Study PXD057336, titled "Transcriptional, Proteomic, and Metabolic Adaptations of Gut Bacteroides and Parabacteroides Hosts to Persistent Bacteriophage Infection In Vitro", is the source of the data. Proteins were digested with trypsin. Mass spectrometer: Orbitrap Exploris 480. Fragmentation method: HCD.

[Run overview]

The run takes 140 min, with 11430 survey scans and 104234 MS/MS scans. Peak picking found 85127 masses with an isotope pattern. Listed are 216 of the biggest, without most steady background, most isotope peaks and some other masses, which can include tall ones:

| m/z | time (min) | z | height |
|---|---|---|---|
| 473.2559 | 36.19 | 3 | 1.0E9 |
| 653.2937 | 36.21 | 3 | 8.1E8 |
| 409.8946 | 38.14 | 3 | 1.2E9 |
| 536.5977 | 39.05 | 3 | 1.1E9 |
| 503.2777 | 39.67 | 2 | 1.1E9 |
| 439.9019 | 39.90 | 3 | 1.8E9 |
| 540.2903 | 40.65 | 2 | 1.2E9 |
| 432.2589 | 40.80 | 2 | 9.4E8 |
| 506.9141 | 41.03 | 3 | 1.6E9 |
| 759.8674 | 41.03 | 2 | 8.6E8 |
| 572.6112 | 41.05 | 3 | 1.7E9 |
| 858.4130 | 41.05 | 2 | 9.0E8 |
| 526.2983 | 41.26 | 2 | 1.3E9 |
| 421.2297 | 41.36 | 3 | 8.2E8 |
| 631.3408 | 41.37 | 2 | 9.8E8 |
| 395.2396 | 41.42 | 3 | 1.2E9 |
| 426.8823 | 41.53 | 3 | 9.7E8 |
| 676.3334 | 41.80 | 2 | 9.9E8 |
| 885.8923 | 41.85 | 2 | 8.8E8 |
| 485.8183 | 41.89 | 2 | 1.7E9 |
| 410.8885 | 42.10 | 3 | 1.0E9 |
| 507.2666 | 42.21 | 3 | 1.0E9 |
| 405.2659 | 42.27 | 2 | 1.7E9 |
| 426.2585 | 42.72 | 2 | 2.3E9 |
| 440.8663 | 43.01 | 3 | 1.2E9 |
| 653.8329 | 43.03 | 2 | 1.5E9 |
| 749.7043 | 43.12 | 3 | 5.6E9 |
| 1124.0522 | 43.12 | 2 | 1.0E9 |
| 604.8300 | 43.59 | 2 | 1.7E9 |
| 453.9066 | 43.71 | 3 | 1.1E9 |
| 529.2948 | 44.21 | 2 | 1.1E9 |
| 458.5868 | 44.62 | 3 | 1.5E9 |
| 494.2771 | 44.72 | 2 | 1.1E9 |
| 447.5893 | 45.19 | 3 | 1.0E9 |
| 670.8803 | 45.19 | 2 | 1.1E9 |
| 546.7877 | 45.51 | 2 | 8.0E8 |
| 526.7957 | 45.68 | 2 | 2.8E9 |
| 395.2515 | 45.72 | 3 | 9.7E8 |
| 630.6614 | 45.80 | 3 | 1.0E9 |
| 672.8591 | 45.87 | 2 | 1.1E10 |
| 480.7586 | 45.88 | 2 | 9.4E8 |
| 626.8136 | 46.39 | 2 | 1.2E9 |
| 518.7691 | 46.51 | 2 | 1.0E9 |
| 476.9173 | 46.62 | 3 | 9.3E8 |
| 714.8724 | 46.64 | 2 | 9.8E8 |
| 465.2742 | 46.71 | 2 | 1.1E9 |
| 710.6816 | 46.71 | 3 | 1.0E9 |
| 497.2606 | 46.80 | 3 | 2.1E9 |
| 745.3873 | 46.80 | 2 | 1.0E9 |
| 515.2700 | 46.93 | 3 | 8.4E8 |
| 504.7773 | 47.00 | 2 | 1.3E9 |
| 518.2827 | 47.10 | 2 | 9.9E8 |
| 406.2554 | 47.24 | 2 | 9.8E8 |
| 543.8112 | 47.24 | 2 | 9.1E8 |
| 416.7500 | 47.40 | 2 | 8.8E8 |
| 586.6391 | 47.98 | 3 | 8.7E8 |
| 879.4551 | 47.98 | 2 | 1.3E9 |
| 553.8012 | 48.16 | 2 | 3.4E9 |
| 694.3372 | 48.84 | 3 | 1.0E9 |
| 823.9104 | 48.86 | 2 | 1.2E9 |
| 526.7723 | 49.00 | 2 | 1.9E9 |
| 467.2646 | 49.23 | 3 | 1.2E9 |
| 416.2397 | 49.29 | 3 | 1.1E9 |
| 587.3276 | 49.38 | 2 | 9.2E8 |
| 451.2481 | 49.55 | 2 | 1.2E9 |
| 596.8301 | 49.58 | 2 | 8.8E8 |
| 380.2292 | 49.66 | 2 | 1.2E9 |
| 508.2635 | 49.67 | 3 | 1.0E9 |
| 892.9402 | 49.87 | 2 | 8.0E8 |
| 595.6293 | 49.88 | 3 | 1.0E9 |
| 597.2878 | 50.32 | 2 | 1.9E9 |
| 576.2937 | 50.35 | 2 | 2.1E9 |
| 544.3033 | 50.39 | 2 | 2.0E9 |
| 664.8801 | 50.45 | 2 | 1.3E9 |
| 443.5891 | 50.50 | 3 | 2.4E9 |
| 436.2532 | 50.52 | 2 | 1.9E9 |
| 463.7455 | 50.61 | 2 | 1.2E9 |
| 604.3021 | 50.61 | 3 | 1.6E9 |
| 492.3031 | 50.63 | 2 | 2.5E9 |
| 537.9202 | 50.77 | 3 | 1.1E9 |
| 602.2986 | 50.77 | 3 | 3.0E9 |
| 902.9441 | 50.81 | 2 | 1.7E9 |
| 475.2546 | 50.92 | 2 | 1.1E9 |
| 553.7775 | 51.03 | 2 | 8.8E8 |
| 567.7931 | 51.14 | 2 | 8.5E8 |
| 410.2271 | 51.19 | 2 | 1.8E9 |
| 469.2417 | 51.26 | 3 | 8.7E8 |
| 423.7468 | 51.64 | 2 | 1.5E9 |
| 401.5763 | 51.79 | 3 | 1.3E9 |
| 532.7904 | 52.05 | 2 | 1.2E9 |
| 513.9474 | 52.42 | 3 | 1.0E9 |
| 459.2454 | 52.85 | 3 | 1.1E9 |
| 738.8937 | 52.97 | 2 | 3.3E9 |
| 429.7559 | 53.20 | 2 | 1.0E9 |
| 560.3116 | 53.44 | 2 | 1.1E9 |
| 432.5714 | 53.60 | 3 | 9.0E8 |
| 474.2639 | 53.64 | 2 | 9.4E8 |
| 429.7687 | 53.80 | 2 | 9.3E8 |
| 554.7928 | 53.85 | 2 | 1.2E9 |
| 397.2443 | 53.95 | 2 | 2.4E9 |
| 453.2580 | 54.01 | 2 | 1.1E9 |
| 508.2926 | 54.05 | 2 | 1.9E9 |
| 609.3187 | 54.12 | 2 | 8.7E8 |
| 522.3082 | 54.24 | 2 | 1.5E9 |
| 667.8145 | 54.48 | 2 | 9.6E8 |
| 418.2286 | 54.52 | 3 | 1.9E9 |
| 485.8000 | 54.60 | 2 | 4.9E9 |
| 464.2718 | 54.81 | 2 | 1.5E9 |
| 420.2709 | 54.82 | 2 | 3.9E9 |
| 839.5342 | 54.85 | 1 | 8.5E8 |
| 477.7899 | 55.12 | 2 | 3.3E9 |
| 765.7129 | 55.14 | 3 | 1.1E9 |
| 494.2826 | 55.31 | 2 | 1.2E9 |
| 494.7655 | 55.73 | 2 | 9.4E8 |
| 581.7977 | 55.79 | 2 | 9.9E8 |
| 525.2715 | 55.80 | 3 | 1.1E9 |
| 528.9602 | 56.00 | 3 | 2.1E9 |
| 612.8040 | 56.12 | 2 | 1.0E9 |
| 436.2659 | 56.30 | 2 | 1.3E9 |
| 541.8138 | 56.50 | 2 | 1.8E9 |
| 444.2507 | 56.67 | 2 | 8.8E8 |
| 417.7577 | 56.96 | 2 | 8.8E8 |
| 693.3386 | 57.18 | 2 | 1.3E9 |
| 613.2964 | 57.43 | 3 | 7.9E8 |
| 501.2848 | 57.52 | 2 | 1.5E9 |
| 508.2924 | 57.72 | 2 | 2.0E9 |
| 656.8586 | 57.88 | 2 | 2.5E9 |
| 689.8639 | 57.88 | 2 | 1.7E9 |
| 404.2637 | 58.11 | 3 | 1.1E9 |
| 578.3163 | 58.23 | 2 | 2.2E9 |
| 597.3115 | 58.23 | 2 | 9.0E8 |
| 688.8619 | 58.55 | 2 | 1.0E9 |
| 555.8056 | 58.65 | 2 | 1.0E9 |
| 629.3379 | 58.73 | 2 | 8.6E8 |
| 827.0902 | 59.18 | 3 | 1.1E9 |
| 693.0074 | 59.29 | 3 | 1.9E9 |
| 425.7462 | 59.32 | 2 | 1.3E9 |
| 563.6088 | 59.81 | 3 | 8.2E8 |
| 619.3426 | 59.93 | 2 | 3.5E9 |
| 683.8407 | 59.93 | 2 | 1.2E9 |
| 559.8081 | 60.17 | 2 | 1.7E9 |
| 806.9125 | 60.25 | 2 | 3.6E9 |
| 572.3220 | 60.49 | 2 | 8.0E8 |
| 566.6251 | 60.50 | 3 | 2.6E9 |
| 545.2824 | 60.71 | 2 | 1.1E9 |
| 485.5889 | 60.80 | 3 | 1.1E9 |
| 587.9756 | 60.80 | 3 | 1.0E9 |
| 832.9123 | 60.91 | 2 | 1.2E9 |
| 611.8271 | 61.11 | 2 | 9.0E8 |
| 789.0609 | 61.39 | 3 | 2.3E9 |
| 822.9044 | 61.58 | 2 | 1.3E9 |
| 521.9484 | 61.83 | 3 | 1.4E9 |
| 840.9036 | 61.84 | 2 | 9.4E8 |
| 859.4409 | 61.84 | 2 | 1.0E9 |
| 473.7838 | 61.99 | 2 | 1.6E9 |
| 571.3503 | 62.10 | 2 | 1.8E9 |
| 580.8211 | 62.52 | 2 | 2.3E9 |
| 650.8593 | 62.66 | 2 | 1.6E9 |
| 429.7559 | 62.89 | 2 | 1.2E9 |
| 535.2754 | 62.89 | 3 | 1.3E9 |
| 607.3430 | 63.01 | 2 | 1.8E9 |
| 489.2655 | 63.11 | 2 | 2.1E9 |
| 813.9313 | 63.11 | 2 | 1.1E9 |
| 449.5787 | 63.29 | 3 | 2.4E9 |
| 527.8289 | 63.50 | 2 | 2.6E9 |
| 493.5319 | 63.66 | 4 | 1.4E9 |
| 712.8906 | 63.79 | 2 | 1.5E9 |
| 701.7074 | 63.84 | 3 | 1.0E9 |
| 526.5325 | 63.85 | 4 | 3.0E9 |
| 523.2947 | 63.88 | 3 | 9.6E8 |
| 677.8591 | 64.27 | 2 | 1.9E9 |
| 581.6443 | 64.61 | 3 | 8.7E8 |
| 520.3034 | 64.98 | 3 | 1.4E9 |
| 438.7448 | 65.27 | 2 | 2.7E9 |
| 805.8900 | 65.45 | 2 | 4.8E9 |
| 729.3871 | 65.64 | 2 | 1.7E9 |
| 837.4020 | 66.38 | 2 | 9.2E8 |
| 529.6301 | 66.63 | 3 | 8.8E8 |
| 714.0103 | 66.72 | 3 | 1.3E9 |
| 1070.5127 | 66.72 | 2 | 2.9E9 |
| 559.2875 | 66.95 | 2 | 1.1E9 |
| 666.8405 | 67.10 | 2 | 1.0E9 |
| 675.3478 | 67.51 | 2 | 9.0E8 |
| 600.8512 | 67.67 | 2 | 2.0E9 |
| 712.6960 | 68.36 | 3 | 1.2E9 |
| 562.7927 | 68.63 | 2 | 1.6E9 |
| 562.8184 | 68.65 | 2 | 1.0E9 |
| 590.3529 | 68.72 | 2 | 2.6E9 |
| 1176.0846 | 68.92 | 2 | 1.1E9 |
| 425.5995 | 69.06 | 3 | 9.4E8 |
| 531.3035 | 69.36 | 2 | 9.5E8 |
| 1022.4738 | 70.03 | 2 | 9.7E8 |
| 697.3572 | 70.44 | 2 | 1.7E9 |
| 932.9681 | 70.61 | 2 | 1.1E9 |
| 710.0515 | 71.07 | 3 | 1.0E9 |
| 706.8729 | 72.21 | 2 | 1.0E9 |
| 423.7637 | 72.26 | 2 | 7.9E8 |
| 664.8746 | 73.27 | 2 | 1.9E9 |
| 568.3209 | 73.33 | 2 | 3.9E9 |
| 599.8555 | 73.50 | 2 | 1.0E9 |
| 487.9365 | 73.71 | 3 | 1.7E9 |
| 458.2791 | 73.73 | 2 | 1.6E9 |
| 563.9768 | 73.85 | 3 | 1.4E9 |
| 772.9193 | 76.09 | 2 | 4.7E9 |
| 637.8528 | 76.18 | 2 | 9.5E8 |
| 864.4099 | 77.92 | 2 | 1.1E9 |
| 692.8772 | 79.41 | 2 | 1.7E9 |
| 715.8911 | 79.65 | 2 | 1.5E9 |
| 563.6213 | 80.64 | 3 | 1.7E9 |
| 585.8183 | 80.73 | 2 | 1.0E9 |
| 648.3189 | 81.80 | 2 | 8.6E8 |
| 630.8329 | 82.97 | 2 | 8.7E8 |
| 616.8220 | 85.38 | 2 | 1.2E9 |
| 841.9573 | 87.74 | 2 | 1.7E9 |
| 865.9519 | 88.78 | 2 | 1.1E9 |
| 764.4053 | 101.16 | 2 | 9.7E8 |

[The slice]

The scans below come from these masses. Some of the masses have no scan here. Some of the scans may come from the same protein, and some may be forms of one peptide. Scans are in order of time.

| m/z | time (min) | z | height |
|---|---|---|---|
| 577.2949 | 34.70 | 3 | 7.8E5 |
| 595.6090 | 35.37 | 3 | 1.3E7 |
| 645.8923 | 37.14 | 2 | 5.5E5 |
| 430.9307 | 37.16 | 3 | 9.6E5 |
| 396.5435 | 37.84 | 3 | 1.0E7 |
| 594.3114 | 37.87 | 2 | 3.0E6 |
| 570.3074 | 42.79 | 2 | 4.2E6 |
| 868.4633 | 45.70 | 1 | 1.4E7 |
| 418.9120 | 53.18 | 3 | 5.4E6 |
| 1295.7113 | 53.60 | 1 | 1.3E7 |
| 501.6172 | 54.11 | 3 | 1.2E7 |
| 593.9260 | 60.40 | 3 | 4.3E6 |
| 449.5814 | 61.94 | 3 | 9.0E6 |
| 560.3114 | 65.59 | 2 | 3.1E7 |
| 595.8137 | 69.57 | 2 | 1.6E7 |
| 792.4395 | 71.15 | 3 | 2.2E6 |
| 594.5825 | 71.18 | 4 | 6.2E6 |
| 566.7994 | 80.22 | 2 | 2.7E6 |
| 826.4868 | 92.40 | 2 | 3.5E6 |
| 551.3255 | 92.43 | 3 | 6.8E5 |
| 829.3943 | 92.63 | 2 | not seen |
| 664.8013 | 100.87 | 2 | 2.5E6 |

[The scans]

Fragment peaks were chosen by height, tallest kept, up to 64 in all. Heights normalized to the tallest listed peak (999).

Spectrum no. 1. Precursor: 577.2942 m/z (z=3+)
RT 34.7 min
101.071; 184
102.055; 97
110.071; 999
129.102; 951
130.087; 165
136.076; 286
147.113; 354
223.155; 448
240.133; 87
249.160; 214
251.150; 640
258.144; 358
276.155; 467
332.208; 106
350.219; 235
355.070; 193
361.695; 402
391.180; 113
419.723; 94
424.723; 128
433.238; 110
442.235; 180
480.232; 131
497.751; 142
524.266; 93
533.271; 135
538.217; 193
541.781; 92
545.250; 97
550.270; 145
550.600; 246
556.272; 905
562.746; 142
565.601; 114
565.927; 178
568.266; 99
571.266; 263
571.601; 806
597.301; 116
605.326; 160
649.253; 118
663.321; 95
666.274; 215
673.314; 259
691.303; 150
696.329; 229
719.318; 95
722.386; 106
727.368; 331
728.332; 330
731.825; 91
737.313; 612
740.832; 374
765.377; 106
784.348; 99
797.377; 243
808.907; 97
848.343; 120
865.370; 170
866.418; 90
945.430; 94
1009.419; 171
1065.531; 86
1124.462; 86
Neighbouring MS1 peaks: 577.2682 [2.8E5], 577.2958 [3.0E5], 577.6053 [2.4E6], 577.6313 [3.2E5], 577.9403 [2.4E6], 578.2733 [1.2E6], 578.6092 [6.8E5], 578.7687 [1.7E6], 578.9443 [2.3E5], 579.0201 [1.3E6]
Matched peaks:
- y1, 147.113
- y4, 433.238
- y12++, 663.321
- y13++, 727.368
- y14++, 808.907
- b5, 605.326
- b7++, 424.723
- y1-H2O, 129.102
- y1-NH3, 130.087
- a2, 249.160
- immonium Q, 101.071
- immonium E, 102.055
- immonium Y, 136.076
Suggested sequence: LYKEAKDNYTAAQSK (90%)
From: LPS O-antigen length regulator (BILFYP9_00790, A0A6N2RSP3, Bacteroides intestinalis)
Looks chimeric with: HLVKEDGSQAQM(+15.99)DEK, charge 3, m/z 577.60; its peaks: b2 251.150, y2 276.155, b3 350.219, y3 391.180, y4 538.217, y5 666.274, b6 722.386, y6 737.313, y7 865.370, y9 1009.419, b10 1065.531

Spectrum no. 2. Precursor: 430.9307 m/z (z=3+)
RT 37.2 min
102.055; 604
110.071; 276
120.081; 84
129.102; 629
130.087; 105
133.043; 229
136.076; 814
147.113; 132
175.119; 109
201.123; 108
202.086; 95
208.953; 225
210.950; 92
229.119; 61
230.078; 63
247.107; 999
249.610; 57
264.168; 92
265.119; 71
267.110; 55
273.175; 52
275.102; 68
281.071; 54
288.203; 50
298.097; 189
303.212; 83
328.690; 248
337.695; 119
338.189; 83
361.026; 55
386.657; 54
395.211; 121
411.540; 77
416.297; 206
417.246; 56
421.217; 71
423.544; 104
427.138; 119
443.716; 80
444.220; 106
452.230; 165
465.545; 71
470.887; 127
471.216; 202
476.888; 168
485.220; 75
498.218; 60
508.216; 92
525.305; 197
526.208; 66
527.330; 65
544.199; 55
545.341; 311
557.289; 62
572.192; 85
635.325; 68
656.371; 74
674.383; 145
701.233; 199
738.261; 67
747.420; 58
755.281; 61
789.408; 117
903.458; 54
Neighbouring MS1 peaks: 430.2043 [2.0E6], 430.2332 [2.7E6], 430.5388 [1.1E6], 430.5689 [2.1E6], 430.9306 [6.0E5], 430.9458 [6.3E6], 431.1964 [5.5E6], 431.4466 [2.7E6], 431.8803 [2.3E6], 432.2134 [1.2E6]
Matched peaks:
- y1, 147.113
- y2, 303.212
- y3, 416.297
- y4, 545.341
- y4++, 273.175
- y8++, 525.305
- y1-H2O, 129.102
- y1-NH3, 130.087
- y4-H2O, 527.330
- y4-H2O++, 264.168
- immonium E, 102.055
- immonium Y, 136.076
Suggested sequence: KLDYILELRK (99%)
From: HAD family phosphatase (KHY35_13360, A0A943DPQ7, Bacteroides thetaiotaomicron)

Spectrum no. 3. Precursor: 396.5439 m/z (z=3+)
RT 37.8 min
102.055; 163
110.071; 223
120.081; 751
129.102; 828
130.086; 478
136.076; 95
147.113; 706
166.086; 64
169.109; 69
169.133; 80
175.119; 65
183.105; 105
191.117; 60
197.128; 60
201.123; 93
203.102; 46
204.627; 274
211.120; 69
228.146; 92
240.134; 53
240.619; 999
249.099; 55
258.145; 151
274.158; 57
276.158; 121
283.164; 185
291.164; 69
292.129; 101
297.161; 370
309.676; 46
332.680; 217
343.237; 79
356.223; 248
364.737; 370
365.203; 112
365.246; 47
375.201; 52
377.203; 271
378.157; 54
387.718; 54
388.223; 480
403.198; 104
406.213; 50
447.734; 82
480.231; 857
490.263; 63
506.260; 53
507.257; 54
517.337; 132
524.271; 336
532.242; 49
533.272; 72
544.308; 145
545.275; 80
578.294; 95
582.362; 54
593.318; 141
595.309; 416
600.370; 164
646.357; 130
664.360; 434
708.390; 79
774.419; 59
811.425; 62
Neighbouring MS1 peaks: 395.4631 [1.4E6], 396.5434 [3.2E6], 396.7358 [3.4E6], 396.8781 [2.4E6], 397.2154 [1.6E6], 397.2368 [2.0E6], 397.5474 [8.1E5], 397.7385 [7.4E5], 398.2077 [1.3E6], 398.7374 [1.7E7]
Matched peaks:
- y1, 147.113
- y2, 276.158
- y3, 377.203
- y4, 524.271
- y5, 595.309
- y6, 708.390
- b2, 228.146
- b3, 365.203
- b3++, 183.105
- b4, 480.231
- b4++, 240.619
- b5, 593.318
- b5++, 297.161
- b6, 664.360
- b6++, 332.680
- b7, 811.425
- b7++, 406.213
- y1-H2O, 129.102
- y1-NH3, 130.086
- y2-H2O, 258.145
- y4-H2O, 506.260
- b2-NH3, 211.120
- b8-H2O++, 447.734
- immonium E, 102.055
- immonium H, 110.071
- immonium F, 120.081
Suggested sequence: ARHDLAFTEK (99%)
From: LPS O-antigen length regulator (BILFYP9_00790, A0A6N2RSP3, Bacteroides intestinalis)

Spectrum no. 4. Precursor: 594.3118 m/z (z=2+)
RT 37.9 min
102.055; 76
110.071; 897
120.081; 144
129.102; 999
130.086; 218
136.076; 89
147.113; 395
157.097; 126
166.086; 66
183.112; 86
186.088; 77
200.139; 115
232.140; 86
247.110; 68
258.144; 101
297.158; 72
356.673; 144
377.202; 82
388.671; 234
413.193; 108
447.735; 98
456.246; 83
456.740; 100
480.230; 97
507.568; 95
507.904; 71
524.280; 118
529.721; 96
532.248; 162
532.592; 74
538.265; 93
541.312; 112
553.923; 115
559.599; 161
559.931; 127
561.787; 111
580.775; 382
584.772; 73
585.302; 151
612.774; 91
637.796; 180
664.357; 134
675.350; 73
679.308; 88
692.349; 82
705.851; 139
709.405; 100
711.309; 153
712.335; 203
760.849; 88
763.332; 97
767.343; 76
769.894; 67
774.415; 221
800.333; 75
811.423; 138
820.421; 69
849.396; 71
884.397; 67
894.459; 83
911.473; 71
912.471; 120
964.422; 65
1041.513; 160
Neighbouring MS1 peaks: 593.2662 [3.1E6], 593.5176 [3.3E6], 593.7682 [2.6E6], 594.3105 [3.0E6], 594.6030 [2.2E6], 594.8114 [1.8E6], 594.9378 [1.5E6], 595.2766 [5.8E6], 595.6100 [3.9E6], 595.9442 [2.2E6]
Same neutral mass as scan 3, in a different charge state and at about the same time. Shared peaks include that scan's b4, b5++, b6, b7, y1, y3 and y4.
Matched peaks:
- y1, 147.113
- y3, 377.202
- y4, 524.280
- b4, 480.230
- b5++, 297.158
- b6, 664.357
- b7, 811.423
- b8, 912.471
- b8++, 456.740
- b9, 1041.513
- y1-H2O, 129.102
- y1-NH3, 130.086
- y2-H2O, 258.144
- b8-H2O, 894.459
- b8-H2O++, 447.735
- p-H2O++, 585.302
- immonium E, 102.055
- immonium H, 110.071
- immonium F, 120.081
Suggested sequence: ARHDLAFTEK (99%)
From: LPS O-antigen length regulator (BILFYP9_00790, A0A6N2RSP3, Bacteroides intestinalis)

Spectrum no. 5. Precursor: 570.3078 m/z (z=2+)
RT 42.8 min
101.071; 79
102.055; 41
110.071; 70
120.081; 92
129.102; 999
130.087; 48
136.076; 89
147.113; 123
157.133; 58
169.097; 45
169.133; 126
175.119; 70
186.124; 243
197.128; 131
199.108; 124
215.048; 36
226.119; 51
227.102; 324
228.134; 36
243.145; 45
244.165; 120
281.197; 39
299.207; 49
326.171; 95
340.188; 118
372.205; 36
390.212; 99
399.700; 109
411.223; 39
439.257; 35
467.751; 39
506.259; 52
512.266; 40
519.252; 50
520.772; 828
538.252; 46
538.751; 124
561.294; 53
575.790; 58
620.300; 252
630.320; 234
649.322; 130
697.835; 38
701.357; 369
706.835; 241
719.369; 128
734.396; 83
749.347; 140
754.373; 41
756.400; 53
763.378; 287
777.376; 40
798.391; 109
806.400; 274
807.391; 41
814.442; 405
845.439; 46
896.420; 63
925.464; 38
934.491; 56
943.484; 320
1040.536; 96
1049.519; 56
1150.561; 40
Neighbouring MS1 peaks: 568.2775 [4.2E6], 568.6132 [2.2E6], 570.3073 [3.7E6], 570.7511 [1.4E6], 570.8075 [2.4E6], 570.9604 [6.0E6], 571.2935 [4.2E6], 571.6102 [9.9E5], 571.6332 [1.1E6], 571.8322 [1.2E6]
Matched peaks:
- y1, 147.113
- y2, 244.165
- y6, 630.320
- y7, 701.357
- y8, 814.442
- y9, 943.484
- y10, 1040.536
- y10++, 520.772
- b2, 197.128
- b3, 326.171
- b4, 439.257
- y1-H2O, 129.102
- y1-NH3, 130.087
- a2, 169.133
- PEL internal, 340.188
- PELA internal, 411.223
- immonium E, 102.055
Suggested sequence: VPELAGNTNPK (99%)
From: DUF362 domain-containing protein (BILFYP9_01770, A0A6N2U3G5, Bacteroides intestinalis)

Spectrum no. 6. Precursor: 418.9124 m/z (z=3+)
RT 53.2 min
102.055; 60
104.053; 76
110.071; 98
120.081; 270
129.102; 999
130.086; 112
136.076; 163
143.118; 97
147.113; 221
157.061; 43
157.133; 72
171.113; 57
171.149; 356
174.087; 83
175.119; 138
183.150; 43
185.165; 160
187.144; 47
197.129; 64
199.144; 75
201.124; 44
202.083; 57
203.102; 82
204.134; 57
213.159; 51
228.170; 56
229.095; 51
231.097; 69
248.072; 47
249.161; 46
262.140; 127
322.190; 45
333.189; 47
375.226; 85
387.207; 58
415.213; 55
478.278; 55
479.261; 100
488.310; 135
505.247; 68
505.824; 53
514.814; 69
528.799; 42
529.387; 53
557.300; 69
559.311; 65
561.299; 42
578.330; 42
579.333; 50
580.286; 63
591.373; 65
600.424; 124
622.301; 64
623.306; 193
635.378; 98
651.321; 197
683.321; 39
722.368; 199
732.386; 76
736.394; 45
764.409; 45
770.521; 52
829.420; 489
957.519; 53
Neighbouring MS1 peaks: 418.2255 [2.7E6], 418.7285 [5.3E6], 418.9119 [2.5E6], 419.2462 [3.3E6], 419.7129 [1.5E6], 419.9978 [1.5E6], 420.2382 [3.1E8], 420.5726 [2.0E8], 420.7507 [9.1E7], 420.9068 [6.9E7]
Matched peaks:
- y1, 147.113
- y2, 262.140
- y7, 829.420
- y7++, 415.213
- y8, 957.519
- y8++, 479.261
- y9++, 528.799
- y10++, 578.330
- b2, 199.144
- y1-H2O, 129.102
- y1-NH3, 130.086
- a2, 171.149
Suggested sequence: VVVKPNIGWDK (99%)
From: DUF362 domain-containing protein (BILFYP9_01770, A0A6N2U3G5, Bacteroides intestinalis)

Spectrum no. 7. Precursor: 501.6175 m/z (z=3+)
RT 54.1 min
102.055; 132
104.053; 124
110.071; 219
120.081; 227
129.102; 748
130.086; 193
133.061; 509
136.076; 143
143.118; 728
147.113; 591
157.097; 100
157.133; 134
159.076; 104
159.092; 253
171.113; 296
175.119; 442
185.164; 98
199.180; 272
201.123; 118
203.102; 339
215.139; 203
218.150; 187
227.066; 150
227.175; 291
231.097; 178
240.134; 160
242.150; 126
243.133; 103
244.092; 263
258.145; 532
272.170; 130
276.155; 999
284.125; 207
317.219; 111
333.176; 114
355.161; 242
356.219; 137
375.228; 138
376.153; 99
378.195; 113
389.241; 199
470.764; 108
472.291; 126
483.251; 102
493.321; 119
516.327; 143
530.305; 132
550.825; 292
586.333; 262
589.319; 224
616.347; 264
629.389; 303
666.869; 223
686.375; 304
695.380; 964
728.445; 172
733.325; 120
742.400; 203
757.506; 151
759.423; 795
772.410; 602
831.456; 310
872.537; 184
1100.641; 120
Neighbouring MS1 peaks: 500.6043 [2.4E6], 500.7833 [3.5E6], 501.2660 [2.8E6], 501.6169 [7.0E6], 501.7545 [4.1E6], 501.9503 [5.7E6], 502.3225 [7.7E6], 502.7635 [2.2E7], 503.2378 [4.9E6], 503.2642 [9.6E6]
Matched peaks:
- y1, 175.119
- y4, 516.327
- y6, 757.506
- y7, 872.537
- y9, 1100.641
- y9++, 550.825
- y10++, 616.347
- y11++, 666.869
- y12++, 695.380
- b2, 171.113
- y12-H2O++, 686.375
- a2, 143.118
- immonium M, 104.053
Suggested sequence: IGTMDLDKLNVKR (99%)
From: DUF362 domain-containing protein (BILFYP9_01770, A0A6N2U3G5, Bacteroides intestinalis)

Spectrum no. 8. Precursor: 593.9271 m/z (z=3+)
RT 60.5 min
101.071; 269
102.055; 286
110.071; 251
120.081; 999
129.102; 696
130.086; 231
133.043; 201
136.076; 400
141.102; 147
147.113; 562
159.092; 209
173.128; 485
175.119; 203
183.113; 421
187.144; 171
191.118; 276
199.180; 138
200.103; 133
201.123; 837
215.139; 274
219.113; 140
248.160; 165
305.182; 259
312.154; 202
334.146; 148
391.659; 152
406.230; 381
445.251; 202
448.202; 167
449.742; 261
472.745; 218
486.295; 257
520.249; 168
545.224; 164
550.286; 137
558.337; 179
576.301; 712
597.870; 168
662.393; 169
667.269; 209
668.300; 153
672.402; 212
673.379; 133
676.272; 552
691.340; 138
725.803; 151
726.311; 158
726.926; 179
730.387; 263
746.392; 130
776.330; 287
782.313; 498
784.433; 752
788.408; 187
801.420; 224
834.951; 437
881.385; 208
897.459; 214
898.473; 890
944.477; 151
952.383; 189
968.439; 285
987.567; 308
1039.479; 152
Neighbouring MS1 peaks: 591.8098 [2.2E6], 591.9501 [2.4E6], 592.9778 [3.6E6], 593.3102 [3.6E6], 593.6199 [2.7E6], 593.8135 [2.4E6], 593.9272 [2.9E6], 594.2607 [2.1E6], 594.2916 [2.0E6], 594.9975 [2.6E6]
Matched peaks:
- y1, 147.113
- y7, 952.383
- y8++, 545.224
- y10++, 676.272
- y11++, 725.803
- y12++, 776.330
- b5, 576.301
- y1-H2O, 129.102
- y1-NH3, 130.086
- y10-H2O++, 667.269
- b3-H2O, 312.154
- a1, 102.055
- a2, 201.123
- immonium Q, 101.071
- immonium H, 110.071
- immonium F, 120.081
- immonium C(cam), 133.043
- immonium W, 159.092
- y11++ isotope, 726.311
Suggested sequence: EVTVFDHTC(+57.02)DDWQK (99%)
From: DUF362 domain-containing protein (BILFYP9_01770, A0A6N2U3G5, Bacteroides intestinalis)
Looks chimeric with: HLGPDM(+15.99)DVPAGDIGVGGR, charge 3, m/z 593.62; its peaks: y1 175.119, y5 445.251, b5 520.249, y6 558.337, y8 730.387, b7 782.313, y9 801.420, b8 881.385, y10 898.473

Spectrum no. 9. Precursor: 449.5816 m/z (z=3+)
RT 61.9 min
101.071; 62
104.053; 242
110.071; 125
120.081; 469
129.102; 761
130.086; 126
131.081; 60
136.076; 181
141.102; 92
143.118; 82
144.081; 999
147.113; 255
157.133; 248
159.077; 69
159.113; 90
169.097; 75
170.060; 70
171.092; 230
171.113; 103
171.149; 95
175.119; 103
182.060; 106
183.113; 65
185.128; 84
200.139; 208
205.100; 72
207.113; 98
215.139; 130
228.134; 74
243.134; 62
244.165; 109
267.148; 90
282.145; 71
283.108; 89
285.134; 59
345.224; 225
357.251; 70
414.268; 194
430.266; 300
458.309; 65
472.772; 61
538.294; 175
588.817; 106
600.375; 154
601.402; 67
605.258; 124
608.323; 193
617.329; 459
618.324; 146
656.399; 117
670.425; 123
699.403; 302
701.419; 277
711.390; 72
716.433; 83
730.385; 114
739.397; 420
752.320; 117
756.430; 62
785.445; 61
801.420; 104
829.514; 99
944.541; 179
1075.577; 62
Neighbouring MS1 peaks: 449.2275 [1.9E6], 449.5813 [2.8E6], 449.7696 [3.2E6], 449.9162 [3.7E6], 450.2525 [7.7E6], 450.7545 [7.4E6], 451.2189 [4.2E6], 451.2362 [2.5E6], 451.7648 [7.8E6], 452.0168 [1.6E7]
Against scan 7, this peptide measures about 156.11 Da lighter. Recurring here: scan 7's b2. Shifted by that mass, divided by the ion's charge: scan 7's y6 to 601.402 (y5 here), y7 to 716.433 (y6 here), y9 to 944.541 (y8 here), y9++ to 472.772 (y8++ here), y10++ to 538.294 (y9++ here).
Matched peaks:
- y1, 147.113
- y5, 601.402
- y6, 716.433
- y7, 829.514
- y8, 944.541
- y8++, 472.772
- y9, 1075.577
- y9++, 538.294
- y10++, 588.817
- y11++, 617.329
- b2, 171.113
- y1-H2O, 129.102
- y1-NH3, 130.086
- y6-NH3, 699.403
- y11-H2O++, 608.323
- a2, 143.118
- a3, 244.165
- immonium M, 104.053
Suggested sequence: IGTMDLDKLNVK (99%)
From: DUF362 domain-containing protein (BILFYP9_01770, A0A6N2U3G5, Bacteroides intestinalis)

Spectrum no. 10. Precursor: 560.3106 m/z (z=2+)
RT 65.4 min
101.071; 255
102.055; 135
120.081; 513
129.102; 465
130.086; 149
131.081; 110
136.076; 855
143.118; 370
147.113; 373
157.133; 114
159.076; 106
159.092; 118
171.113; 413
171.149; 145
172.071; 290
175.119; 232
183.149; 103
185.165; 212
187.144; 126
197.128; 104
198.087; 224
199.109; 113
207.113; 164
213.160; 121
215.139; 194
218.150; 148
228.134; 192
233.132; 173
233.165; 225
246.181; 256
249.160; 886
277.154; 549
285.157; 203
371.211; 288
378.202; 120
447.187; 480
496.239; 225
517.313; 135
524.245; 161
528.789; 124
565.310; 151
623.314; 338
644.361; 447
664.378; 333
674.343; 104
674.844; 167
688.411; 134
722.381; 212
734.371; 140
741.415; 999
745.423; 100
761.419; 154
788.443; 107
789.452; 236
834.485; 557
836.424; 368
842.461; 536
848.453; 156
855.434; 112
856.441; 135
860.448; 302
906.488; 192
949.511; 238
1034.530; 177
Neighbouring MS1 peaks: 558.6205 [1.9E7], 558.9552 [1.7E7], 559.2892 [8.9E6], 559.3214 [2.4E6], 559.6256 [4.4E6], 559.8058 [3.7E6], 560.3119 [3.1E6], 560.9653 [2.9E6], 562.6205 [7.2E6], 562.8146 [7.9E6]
Matched peaks:
- y1, 175.119
- y4, 524.245
- y5, 623.314
- y6, 722.381
- y7, 836.424
- y8, 949.511
- b2, 171.113
- a2, 143.118
- immonium Y, 136.076
Suggested sequence: AVLNVVDAYR (95%)
From: DUF362 domain-containing protein (BILFYP9_01770, A0A6N2U3G5, Bacteroides intestinalis)
Looks chimeric with: YLTPPSVDVK, charge 2, m/z 559.81; its peaks: y1 147.113, y2 246.181, b2 277.154, b3 378.202, y6 644.361, y7 741.415, y8 842.461

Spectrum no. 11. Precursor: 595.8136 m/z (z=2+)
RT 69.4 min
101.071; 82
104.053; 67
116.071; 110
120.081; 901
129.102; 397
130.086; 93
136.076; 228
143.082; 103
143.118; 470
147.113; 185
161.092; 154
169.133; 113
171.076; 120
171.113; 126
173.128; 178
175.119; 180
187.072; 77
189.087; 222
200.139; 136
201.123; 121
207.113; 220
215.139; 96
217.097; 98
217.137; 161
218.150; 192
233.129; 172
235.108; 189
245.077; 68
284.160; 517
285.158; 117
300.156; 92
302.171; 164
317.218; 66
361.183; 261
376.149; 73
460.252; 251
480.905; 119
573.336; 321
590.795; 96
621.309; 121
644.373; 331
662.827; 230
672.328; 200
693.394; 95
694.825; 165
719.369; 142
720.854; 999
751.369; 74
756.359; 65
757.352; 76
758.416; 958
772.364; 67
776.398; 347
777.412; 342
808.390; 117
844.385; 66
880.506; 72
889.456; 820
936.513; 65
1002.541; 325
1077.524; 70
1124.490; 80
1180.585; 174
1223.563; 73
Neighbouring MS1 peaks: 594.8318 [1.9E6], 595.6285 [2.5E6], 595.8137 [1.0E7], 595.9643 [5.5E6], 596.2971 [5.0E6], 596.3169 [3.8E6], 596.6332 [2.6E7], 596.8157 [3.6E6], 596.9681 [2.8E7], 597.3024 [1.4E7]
Matched peaks:
- y1, 175.119
- y3, 361.183
- y4, 460.252
- y5, 573.336
- y6, 644.373
- y7, 758.416
- y8, 889.456
- y9, 1002.541
- b2, 189.087
- b3, 302.171
- b2-H2O, 171.076
- b3-H2O, 284.160
- a2, 161.092
- immonium M, 104.053
Suggested sequence: STLMNALVGER (99%)
From: GTPase Era (era, A0A139LTN0, Bacteroides intestinalis)
Looks chimeric with: FSLPYDEDKYNVVAK, charge 3, m/z 596.63; its peaks: y1 147.113, y2 218.150, b2 235.108, y3 317.218, y6 693.394, y8 936.513, y10 1180.585

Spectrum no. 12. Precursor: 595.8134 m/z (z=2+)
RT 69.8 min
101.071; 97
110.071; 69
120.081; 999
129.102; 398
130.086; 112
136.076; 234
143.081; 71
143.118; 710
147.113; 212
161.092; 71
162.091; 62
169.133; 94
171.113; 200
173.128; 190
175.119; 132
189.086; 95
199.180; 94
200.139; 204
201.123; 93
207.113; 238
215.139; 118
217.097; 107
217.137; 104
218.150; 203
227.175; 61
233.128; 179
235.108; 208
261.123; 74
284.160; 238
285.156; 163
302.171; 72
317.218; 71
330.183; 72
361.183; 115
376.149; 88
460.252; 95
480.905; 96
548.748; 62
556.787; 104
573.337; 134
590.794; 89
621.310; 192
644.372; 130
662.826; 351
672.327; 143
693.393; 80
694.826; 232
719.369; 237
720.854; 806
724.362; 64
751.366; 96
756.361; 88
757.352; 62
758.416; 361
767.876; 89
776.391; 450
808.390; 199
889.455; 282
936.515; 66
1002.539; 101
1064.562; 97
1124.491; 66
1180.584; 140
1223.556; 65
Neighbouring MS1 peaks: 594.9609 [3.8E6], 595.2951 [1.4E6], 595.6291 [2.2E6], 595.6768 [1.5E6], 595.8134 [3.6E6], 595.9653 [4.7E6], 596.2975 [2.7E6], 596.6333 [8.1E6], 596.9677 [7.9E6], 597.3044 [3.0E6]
Same precursor as scan 11 and at about the same time. Recurring here: that scan's y1, y3, y4, y5, y6, y7, y8 and y9.
Matched peaks:
- y1, 175.119
- y3, 361.183
- y4, 460.252
- y5, 573.337
- y6, 644.372
- y7, 758.416
- y8, 889.455
- y9, 1002.539
- b2, 189.086
- b3, 302.171
- b3-H2O, 284.160
- a2, 161.092
Suggested sequence: STLMNALVGER (99%)
From: GTPase Era (era, A0A139LTN0, Bacteroides intestinalis)
Looks chimeric with: FSLPYDEDKYNVVAK, charge 3, m/z 596.63; its peaks: y1 147.113, y2 218.150, b2 235.108, y3 317.218, y6 693.393, y8 936.515, y10 1180.584

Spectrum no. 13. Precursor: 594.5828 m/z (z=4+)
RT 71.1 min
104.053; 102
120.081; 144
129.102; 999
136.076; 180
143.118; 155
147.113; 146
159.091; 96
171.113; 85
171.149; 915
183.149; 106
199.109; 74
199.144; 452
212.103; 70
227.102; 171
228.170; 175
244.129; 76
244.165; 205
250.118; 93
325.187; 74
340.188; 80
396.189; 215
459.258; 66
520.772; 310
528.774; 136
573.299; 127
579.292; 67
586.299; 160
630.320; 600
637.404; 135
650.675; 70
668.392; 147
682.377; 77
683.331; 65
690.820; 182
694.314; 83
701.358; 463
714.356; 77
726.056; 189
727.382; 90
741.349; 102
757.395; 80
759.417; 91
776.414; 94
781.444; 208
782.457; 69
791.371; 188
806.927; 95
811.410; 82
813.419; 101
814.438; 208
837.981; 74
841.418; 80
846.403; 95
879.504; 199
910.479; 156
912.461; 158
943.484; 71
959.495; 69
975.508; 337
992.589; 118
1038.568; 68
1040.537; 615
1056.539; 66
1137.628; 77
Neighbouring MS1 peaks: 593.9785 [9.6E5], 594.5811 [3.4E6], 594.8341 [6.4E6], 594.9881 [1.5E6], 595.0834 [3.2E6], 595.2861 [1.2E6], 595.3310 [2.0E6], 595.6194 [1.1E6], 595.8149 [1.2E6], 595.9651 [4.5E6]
Relative to scan 6, the neutral mass is about 1120.59 Da heavier. The peaks in common include that scan's b2 and y1. Shifted by that mass, divided by the ion's charge: that scan's y7++ to 975.508 (y18++ here).
Matched peaks:
- y1, 147.113
- y2, 244.165
- y4, 459.258
- y5, 573.299
- y6, 630.320
- y7, 701.358
- y8, 814.438
- y9, 943.484
- y10, 1040.537
- y10++, 520.772
- y15++, 813.419
- y18++, 975.508
- y18+++, 650.675
- y21+++, 759.417
- b2, 199.144
- b6, 637.404
- b12++, 668.392
- b14++, 781.444
- b15++, 837.981
- y1-H2O, 129.102
- a2, 171.149
- PE-CO internal, 199.109
- PN internal, 212.103
- PE internal, 227.102
- VK internal, 228.170
- DK internal, 244.129
- PNI internal, 325.187
- PEL internal, 340.188
- immonium W, 159.091
Suggested sequence: VVVKPNIGWDKVPELAGNTNPK (99%)
From: DUF362 domain-containing protein (BILFYP9_01770, A0A6N2U3G5, Bacteroides intestinalis)
Looks chimeric with: GLVQRPIDLPDGSM(+15.99)IR, charge 3, m/z 594.99; its peaks: b2 171.113, y5 579.292, y6 694.314, y7 791.371, b8 879.504, b9 992.589

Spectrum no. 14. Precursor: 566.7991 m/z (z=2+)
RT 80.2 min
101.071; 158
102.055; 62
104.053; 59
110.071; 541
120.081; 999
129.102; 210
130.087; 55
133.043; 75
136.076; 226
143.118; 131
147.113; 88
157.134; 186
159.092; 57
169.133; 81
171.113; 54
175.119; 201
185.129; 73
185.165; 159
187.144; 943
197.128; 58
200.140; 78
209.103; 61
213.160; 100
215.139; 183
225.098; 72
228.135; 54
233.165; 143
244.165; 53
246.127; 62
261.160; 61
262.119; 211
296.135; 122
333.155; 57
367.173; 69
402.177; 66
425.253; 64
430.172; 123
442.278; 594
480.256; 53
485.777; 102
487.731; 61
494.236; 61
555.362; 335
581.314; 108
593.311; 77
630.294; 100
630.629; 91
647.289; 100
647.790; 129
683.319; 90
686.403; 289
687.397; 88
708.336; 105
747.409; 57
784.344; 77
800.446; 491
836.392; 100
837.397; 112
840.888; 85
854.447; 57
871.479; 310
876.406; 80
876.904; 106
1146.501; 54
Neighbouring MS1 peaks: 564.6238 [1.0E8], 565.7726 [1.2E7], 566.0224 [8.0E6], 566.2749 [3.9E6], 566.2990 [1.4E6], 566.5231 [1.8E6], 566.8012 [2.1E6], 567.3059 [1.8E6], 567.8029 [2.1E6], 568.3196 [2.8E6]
Matched peaks:
- y1, 175.119
- y4, 442.278
- y5, 555.362
- y6, 686.403
- y7, 800.446
- y8, 871.479
- b3, 262.119
- b4, 333.155
- y4-NH3, 425.253
- b5-NH3, 430.172
- immonium M, 104.053
- immonium F, 120.081
Suggested sequence: GGFANMLPGIR (99%)
From: Abhydrolase family protein (DWW10_18940, A0A412XY52, Bacteroides intestinalis)
Looks chimeric with: TLASHALC(+57.02)IFGDHQDVMSTR, charge 4, m/z 565.52; its peaks: b2 215.139, y4 494.236, y5 593.311, y6 708.336, y7 836.392

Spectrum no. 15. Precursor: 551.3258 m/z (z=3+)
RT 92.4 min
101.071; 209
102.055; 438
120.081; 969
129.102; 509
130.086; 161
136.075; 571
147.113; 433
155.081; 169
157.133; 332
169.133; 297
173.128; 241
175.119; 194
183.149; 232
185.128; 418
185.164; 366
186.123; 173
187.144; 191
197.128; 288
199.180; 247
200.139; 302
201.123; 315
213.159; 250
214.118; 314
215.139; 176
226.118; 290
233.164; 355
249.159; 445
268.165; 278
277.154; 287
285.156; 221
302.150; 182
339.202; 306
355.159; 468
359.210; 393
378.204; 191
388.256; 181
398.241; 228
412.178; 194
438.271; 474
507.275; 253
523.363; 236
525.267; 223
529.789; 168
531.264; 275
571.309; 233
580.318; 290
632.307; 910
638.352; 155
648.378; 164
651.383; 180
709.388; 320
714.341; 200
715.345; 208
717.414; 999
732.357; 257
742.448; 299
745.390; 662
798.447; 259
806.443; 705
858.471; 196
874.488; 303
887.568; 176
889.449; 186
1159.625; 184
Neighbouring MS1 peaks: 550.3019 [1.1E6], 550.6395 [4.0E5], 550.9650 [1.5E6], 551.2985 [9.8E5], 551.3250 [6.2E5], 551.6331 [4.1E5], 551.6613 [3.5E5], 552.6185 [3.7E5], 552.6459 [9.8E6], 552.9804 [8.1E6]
Matched peaks:
- y1, 147.113
- y5, 507.275
- y7, 717.414
- y7++, 359.210
- b2, 185.128
- b7, 709.388
- y1-H2O, 129.102
- y1-NH3, 130.086
- a2, 157.133
- immonium E, 102.055
Suggested sequence: ALLPNAEIIPISATTK (90%)
From: GTPase Era (era, A0A139LTN0, Bacteroides intestinalis)
Looks chimeric with: LYTPQEISAM(+15.99)ILQK, charge 3, m/z 550.96; its peaks: b2 277.154, b3 378.204, y3 388.256, y5 648.378, b6 732.357, y7 806.443

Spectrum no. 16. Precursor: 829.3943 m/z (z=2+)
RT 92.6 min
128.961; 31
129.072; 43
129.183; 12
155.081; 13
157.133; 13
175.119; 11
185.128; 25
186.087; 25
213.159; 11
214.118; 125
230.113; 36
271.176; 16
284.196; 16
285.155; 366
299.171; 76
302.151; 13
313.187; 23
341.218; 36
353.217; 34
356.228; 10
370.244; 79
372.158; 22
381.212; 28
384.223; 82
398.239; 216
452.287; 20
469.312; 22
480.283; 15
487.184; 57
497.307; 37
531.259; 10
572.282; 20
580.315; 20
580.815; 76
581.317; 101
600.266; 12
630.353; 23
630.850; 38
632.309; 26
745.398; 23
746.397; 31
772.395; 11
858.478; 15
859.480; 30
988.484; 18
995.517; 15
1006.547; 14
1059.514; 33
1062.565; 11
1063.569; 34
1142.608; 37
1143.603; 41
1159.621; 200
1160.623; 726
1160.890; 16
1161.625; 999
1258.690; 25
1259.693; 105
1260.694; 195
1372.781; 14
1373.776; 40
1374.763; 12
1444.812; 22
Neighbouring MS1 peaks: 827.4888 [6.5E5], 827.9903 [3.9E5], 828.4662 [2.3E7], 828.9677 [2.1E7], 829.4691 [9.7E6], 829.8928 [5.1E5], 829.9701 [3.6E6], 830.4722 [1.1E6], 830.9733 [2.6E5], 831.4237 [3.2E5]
Matched peaks: -
Suggested sequence: unidentified
Several fragments fit a peptide of similar m/z: VNAIVPGFLLTNQNR, charge 2, m/z 828.47; its peaks: y1 175.119, b2 214.118, b3 285.155, b4 398.239, b5 497.307, y4 531.259, y5 632.309, y6 745.398, y7 858.478, y9 1062.565, y10 1159.621, y11 1258.690

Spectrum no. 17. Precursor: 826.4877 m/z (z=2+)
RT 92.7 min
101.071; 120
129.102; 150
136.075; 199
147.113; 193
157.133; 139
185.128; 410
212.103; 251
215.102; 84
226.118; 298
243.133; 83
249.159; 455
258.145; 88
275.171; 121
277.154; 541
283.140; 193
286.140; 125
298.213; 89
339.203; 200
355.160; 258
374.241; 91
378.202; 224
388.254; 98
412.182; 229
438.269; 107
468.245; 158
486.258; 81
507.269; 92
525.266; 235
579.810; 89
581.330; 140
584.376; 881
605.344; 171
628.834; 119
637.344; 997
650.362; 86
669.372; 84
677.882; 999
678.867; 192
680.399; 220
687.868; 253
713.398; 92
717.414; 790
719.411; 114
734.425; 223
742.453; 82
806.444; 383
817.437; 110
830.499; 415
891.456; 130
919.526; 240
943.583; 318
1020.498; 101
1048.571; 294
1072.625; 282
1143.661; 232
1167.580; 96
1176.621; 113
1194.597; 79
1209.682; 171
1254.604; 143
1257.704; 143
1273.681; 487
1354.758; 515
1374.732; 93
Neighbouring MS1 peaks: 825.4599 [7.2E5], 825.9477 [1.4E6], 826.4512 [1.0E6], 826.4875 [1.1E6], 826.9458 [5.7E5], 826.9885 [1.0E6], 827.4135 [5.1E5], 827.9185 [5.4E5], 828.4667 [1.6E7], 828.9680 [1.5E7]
Same neutral mass as scan 15, in a different charge state and at about the same time. The peaks in common include scan 15's b2, y1 and y7.
Matched peaks:
- y1, 147.113
- y7, 717.414
- y8, 830.499
- y9, 943.583
- y10, 1072.625
- y11, 1143.661
- y12, 1257.704
- y13, 1354.758
- y13++, 677.882
- y14++, 734.425
- b2, 185.128
- b3, 298.213
- y1-H2O, 129.102
- y13-NH3++, 669.372
- a2, 157.133
- PNA internal, 283.140
- PNAE internal, 412.182
- LLPN internal, 438.269
- PNAEI internal, 525.266
Suggested sequence: ALLPNAEIIPISATTK (99%)
From: GTPase Era (era, A0A139LTN0, Bacteroides intestinalis)
Looks chimeric with: LYTPQEISAM(+15.99)ILQK, charge 2, m/z 825.94; its peaks: y2 275.171, b2 277.154, b3 378.202, y3 388.254, y6 719.411, y7 806.444, y8 919.526, y9 1048.571, y10 1176.621, y11 1273.681, y12 1374.732

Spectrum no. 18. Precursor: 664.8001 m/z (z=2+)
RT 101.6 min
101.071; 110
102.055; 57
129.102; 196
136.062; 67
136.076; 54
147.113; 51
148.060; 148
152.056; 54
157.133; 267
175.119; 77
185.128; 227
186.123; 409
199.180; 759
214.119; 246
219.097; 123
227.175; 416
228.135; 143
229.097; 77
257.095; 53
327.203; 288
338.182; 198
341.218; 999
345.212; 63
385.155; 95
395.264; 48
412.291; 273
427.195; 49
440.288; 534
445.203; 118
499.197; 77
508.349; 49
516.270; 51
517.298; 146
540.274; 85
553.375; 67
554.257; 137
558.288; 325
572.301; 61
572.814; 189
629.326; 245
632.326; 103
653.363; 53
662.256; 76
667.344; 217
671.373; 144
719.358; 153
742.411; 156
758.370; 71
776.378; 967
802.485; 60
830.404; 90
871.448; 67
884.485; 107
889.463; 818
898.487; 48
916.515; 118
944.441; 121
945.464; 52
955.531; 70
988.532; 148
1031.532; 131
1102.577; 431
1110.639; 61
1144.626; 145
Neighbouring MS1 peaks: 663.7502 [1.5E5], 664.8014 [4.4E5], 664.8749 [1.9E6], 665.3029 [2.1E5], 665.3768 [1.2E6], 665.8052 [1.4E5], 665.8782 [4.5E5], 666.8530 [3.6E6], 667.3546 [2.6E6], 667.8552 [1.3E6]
Matched peaks:
- y1, 175.119
- y2, 338.182
- y4, 554.257
- y5, 667.344
- y6, 830.404
- y7, 944.441
- b2, 257.095
- b3, 385.155
- b4, 499.197
- b5, 662.256
- immonium Q, 101.071
- immonium Y, 136.076
Suggested sequence: C(+39.99)LQNYITDYR (40%); or other (60%)
From: LPS O-antigen length regulator (BILFYP9_00790, A0A6N2RSP3, Bacteroides intestinalis), if the peptide is right

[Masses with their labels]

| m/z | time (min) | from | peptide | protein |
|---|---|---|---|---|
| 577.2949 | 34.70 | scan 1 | LYKEAKDNYTAAQSK | LPS O-antigen length regulator (A0A6N2RSP3) |
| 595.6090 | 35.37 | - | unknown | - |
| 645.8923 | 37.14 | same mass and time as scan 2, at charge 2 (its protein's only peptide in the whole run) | KLDYILELRK | HAD family phosphatase (A0A943DPQ7) (rests on one peptide) |
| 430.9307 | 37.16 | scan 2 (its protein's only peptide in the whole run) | KLDYILELRK | HAD family phosphatase (A0A943DPQ7) (rests on one peptide) |
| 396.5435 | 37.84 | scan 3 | ARHDLAFTEK | LPS O-antigen length regulator (A0A6N2RSP3) |
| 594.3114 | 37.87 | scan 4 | ARHDLAFTEK | LPS O-antigen length regulator (A0A6N2RSP3) |
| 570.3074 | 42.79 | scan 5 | VPELAGNTNPK | DUF362 domain-containing protein (A0A6N2U3G5) |
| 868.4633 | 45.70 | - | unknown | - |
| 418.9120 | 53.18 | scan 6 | VVVKPNIGWDK | DUF362 domain-containing protein (A0A6N2U3G5) |
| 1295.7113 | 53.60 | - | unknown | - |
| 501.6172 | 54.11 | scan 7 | IGTMDLDKLNVKR | DUF362 domain-containing protein (A0A6N2U3G5) |
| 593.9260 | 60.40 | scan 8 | EVTVFDHTC(+57.02)DDWQK | DUF362 domain-containing protein (A0A6N2U3G5) |
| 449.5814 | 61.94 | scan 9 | IGTMDLDKLNVK | DUF362 domain-containing protein (A0A6N2U3G5) |
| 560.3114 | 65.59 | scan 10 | AVLNVVDAYR | DUF362 domain-containing protein (A0A6N2U3G5) |
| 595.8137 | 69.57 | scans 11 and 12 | STLMNALVGER | era |
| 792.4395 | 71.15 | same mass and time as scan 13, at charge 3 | VVVKPNIGWDKVPELAGNTNPK | DUF362 domain-containing protein (A0A6N2U3G5) |
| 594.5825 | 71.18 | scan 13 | VVVKPNIGWDKVPELAGNTNPK | DUF362 domain-containing protein (A0A6N2U3G5) |
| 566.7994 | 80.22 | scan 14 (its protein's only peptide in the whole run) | GGFANMLPGIR | Abhydrolase family protein (A0A412XY52) (rests on one peptide) |
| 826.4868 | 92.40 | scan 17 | ALLPNAEIIPISATTK | era |
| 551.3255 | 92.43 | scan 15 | ALLPNAEIIPISATTK | era |
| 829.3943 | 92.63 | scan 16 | unknown | - |
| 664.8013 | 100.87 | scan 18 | C(+39.99)LQNYITDYR (only a guess) | LPS O-antigen length regulator (A0A6N2RSP3), if the peptide is right |

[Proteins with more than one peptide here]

- Scans 1, 3 and 4: 2 peptides of LPS O-antigen length regulator (BILFYP9_00790, A0A6N2RSP3, Bacteroides intestinalis). These scans cover residues 240-264 of its 371 residues. Scan 18 may belong here too.
- Scans 5, 6, 7, 8, 9, 10 and 13: 7 peptides of DUF362 domain-containing protein (BILFYP9_01770, A0A6N2U3G5, Bacteroides intestinalis). These scans cover residues 74-95, 111-124, 227-236 and 296-308 of its 311 residues.
- Scans 11, 12, 15 and 17: 2 peptides of GTPase Era (era, A0A139LTN0, Bacteroides intestinalis). These scans cover residues 18-28 and 138-153 of its 293 residues.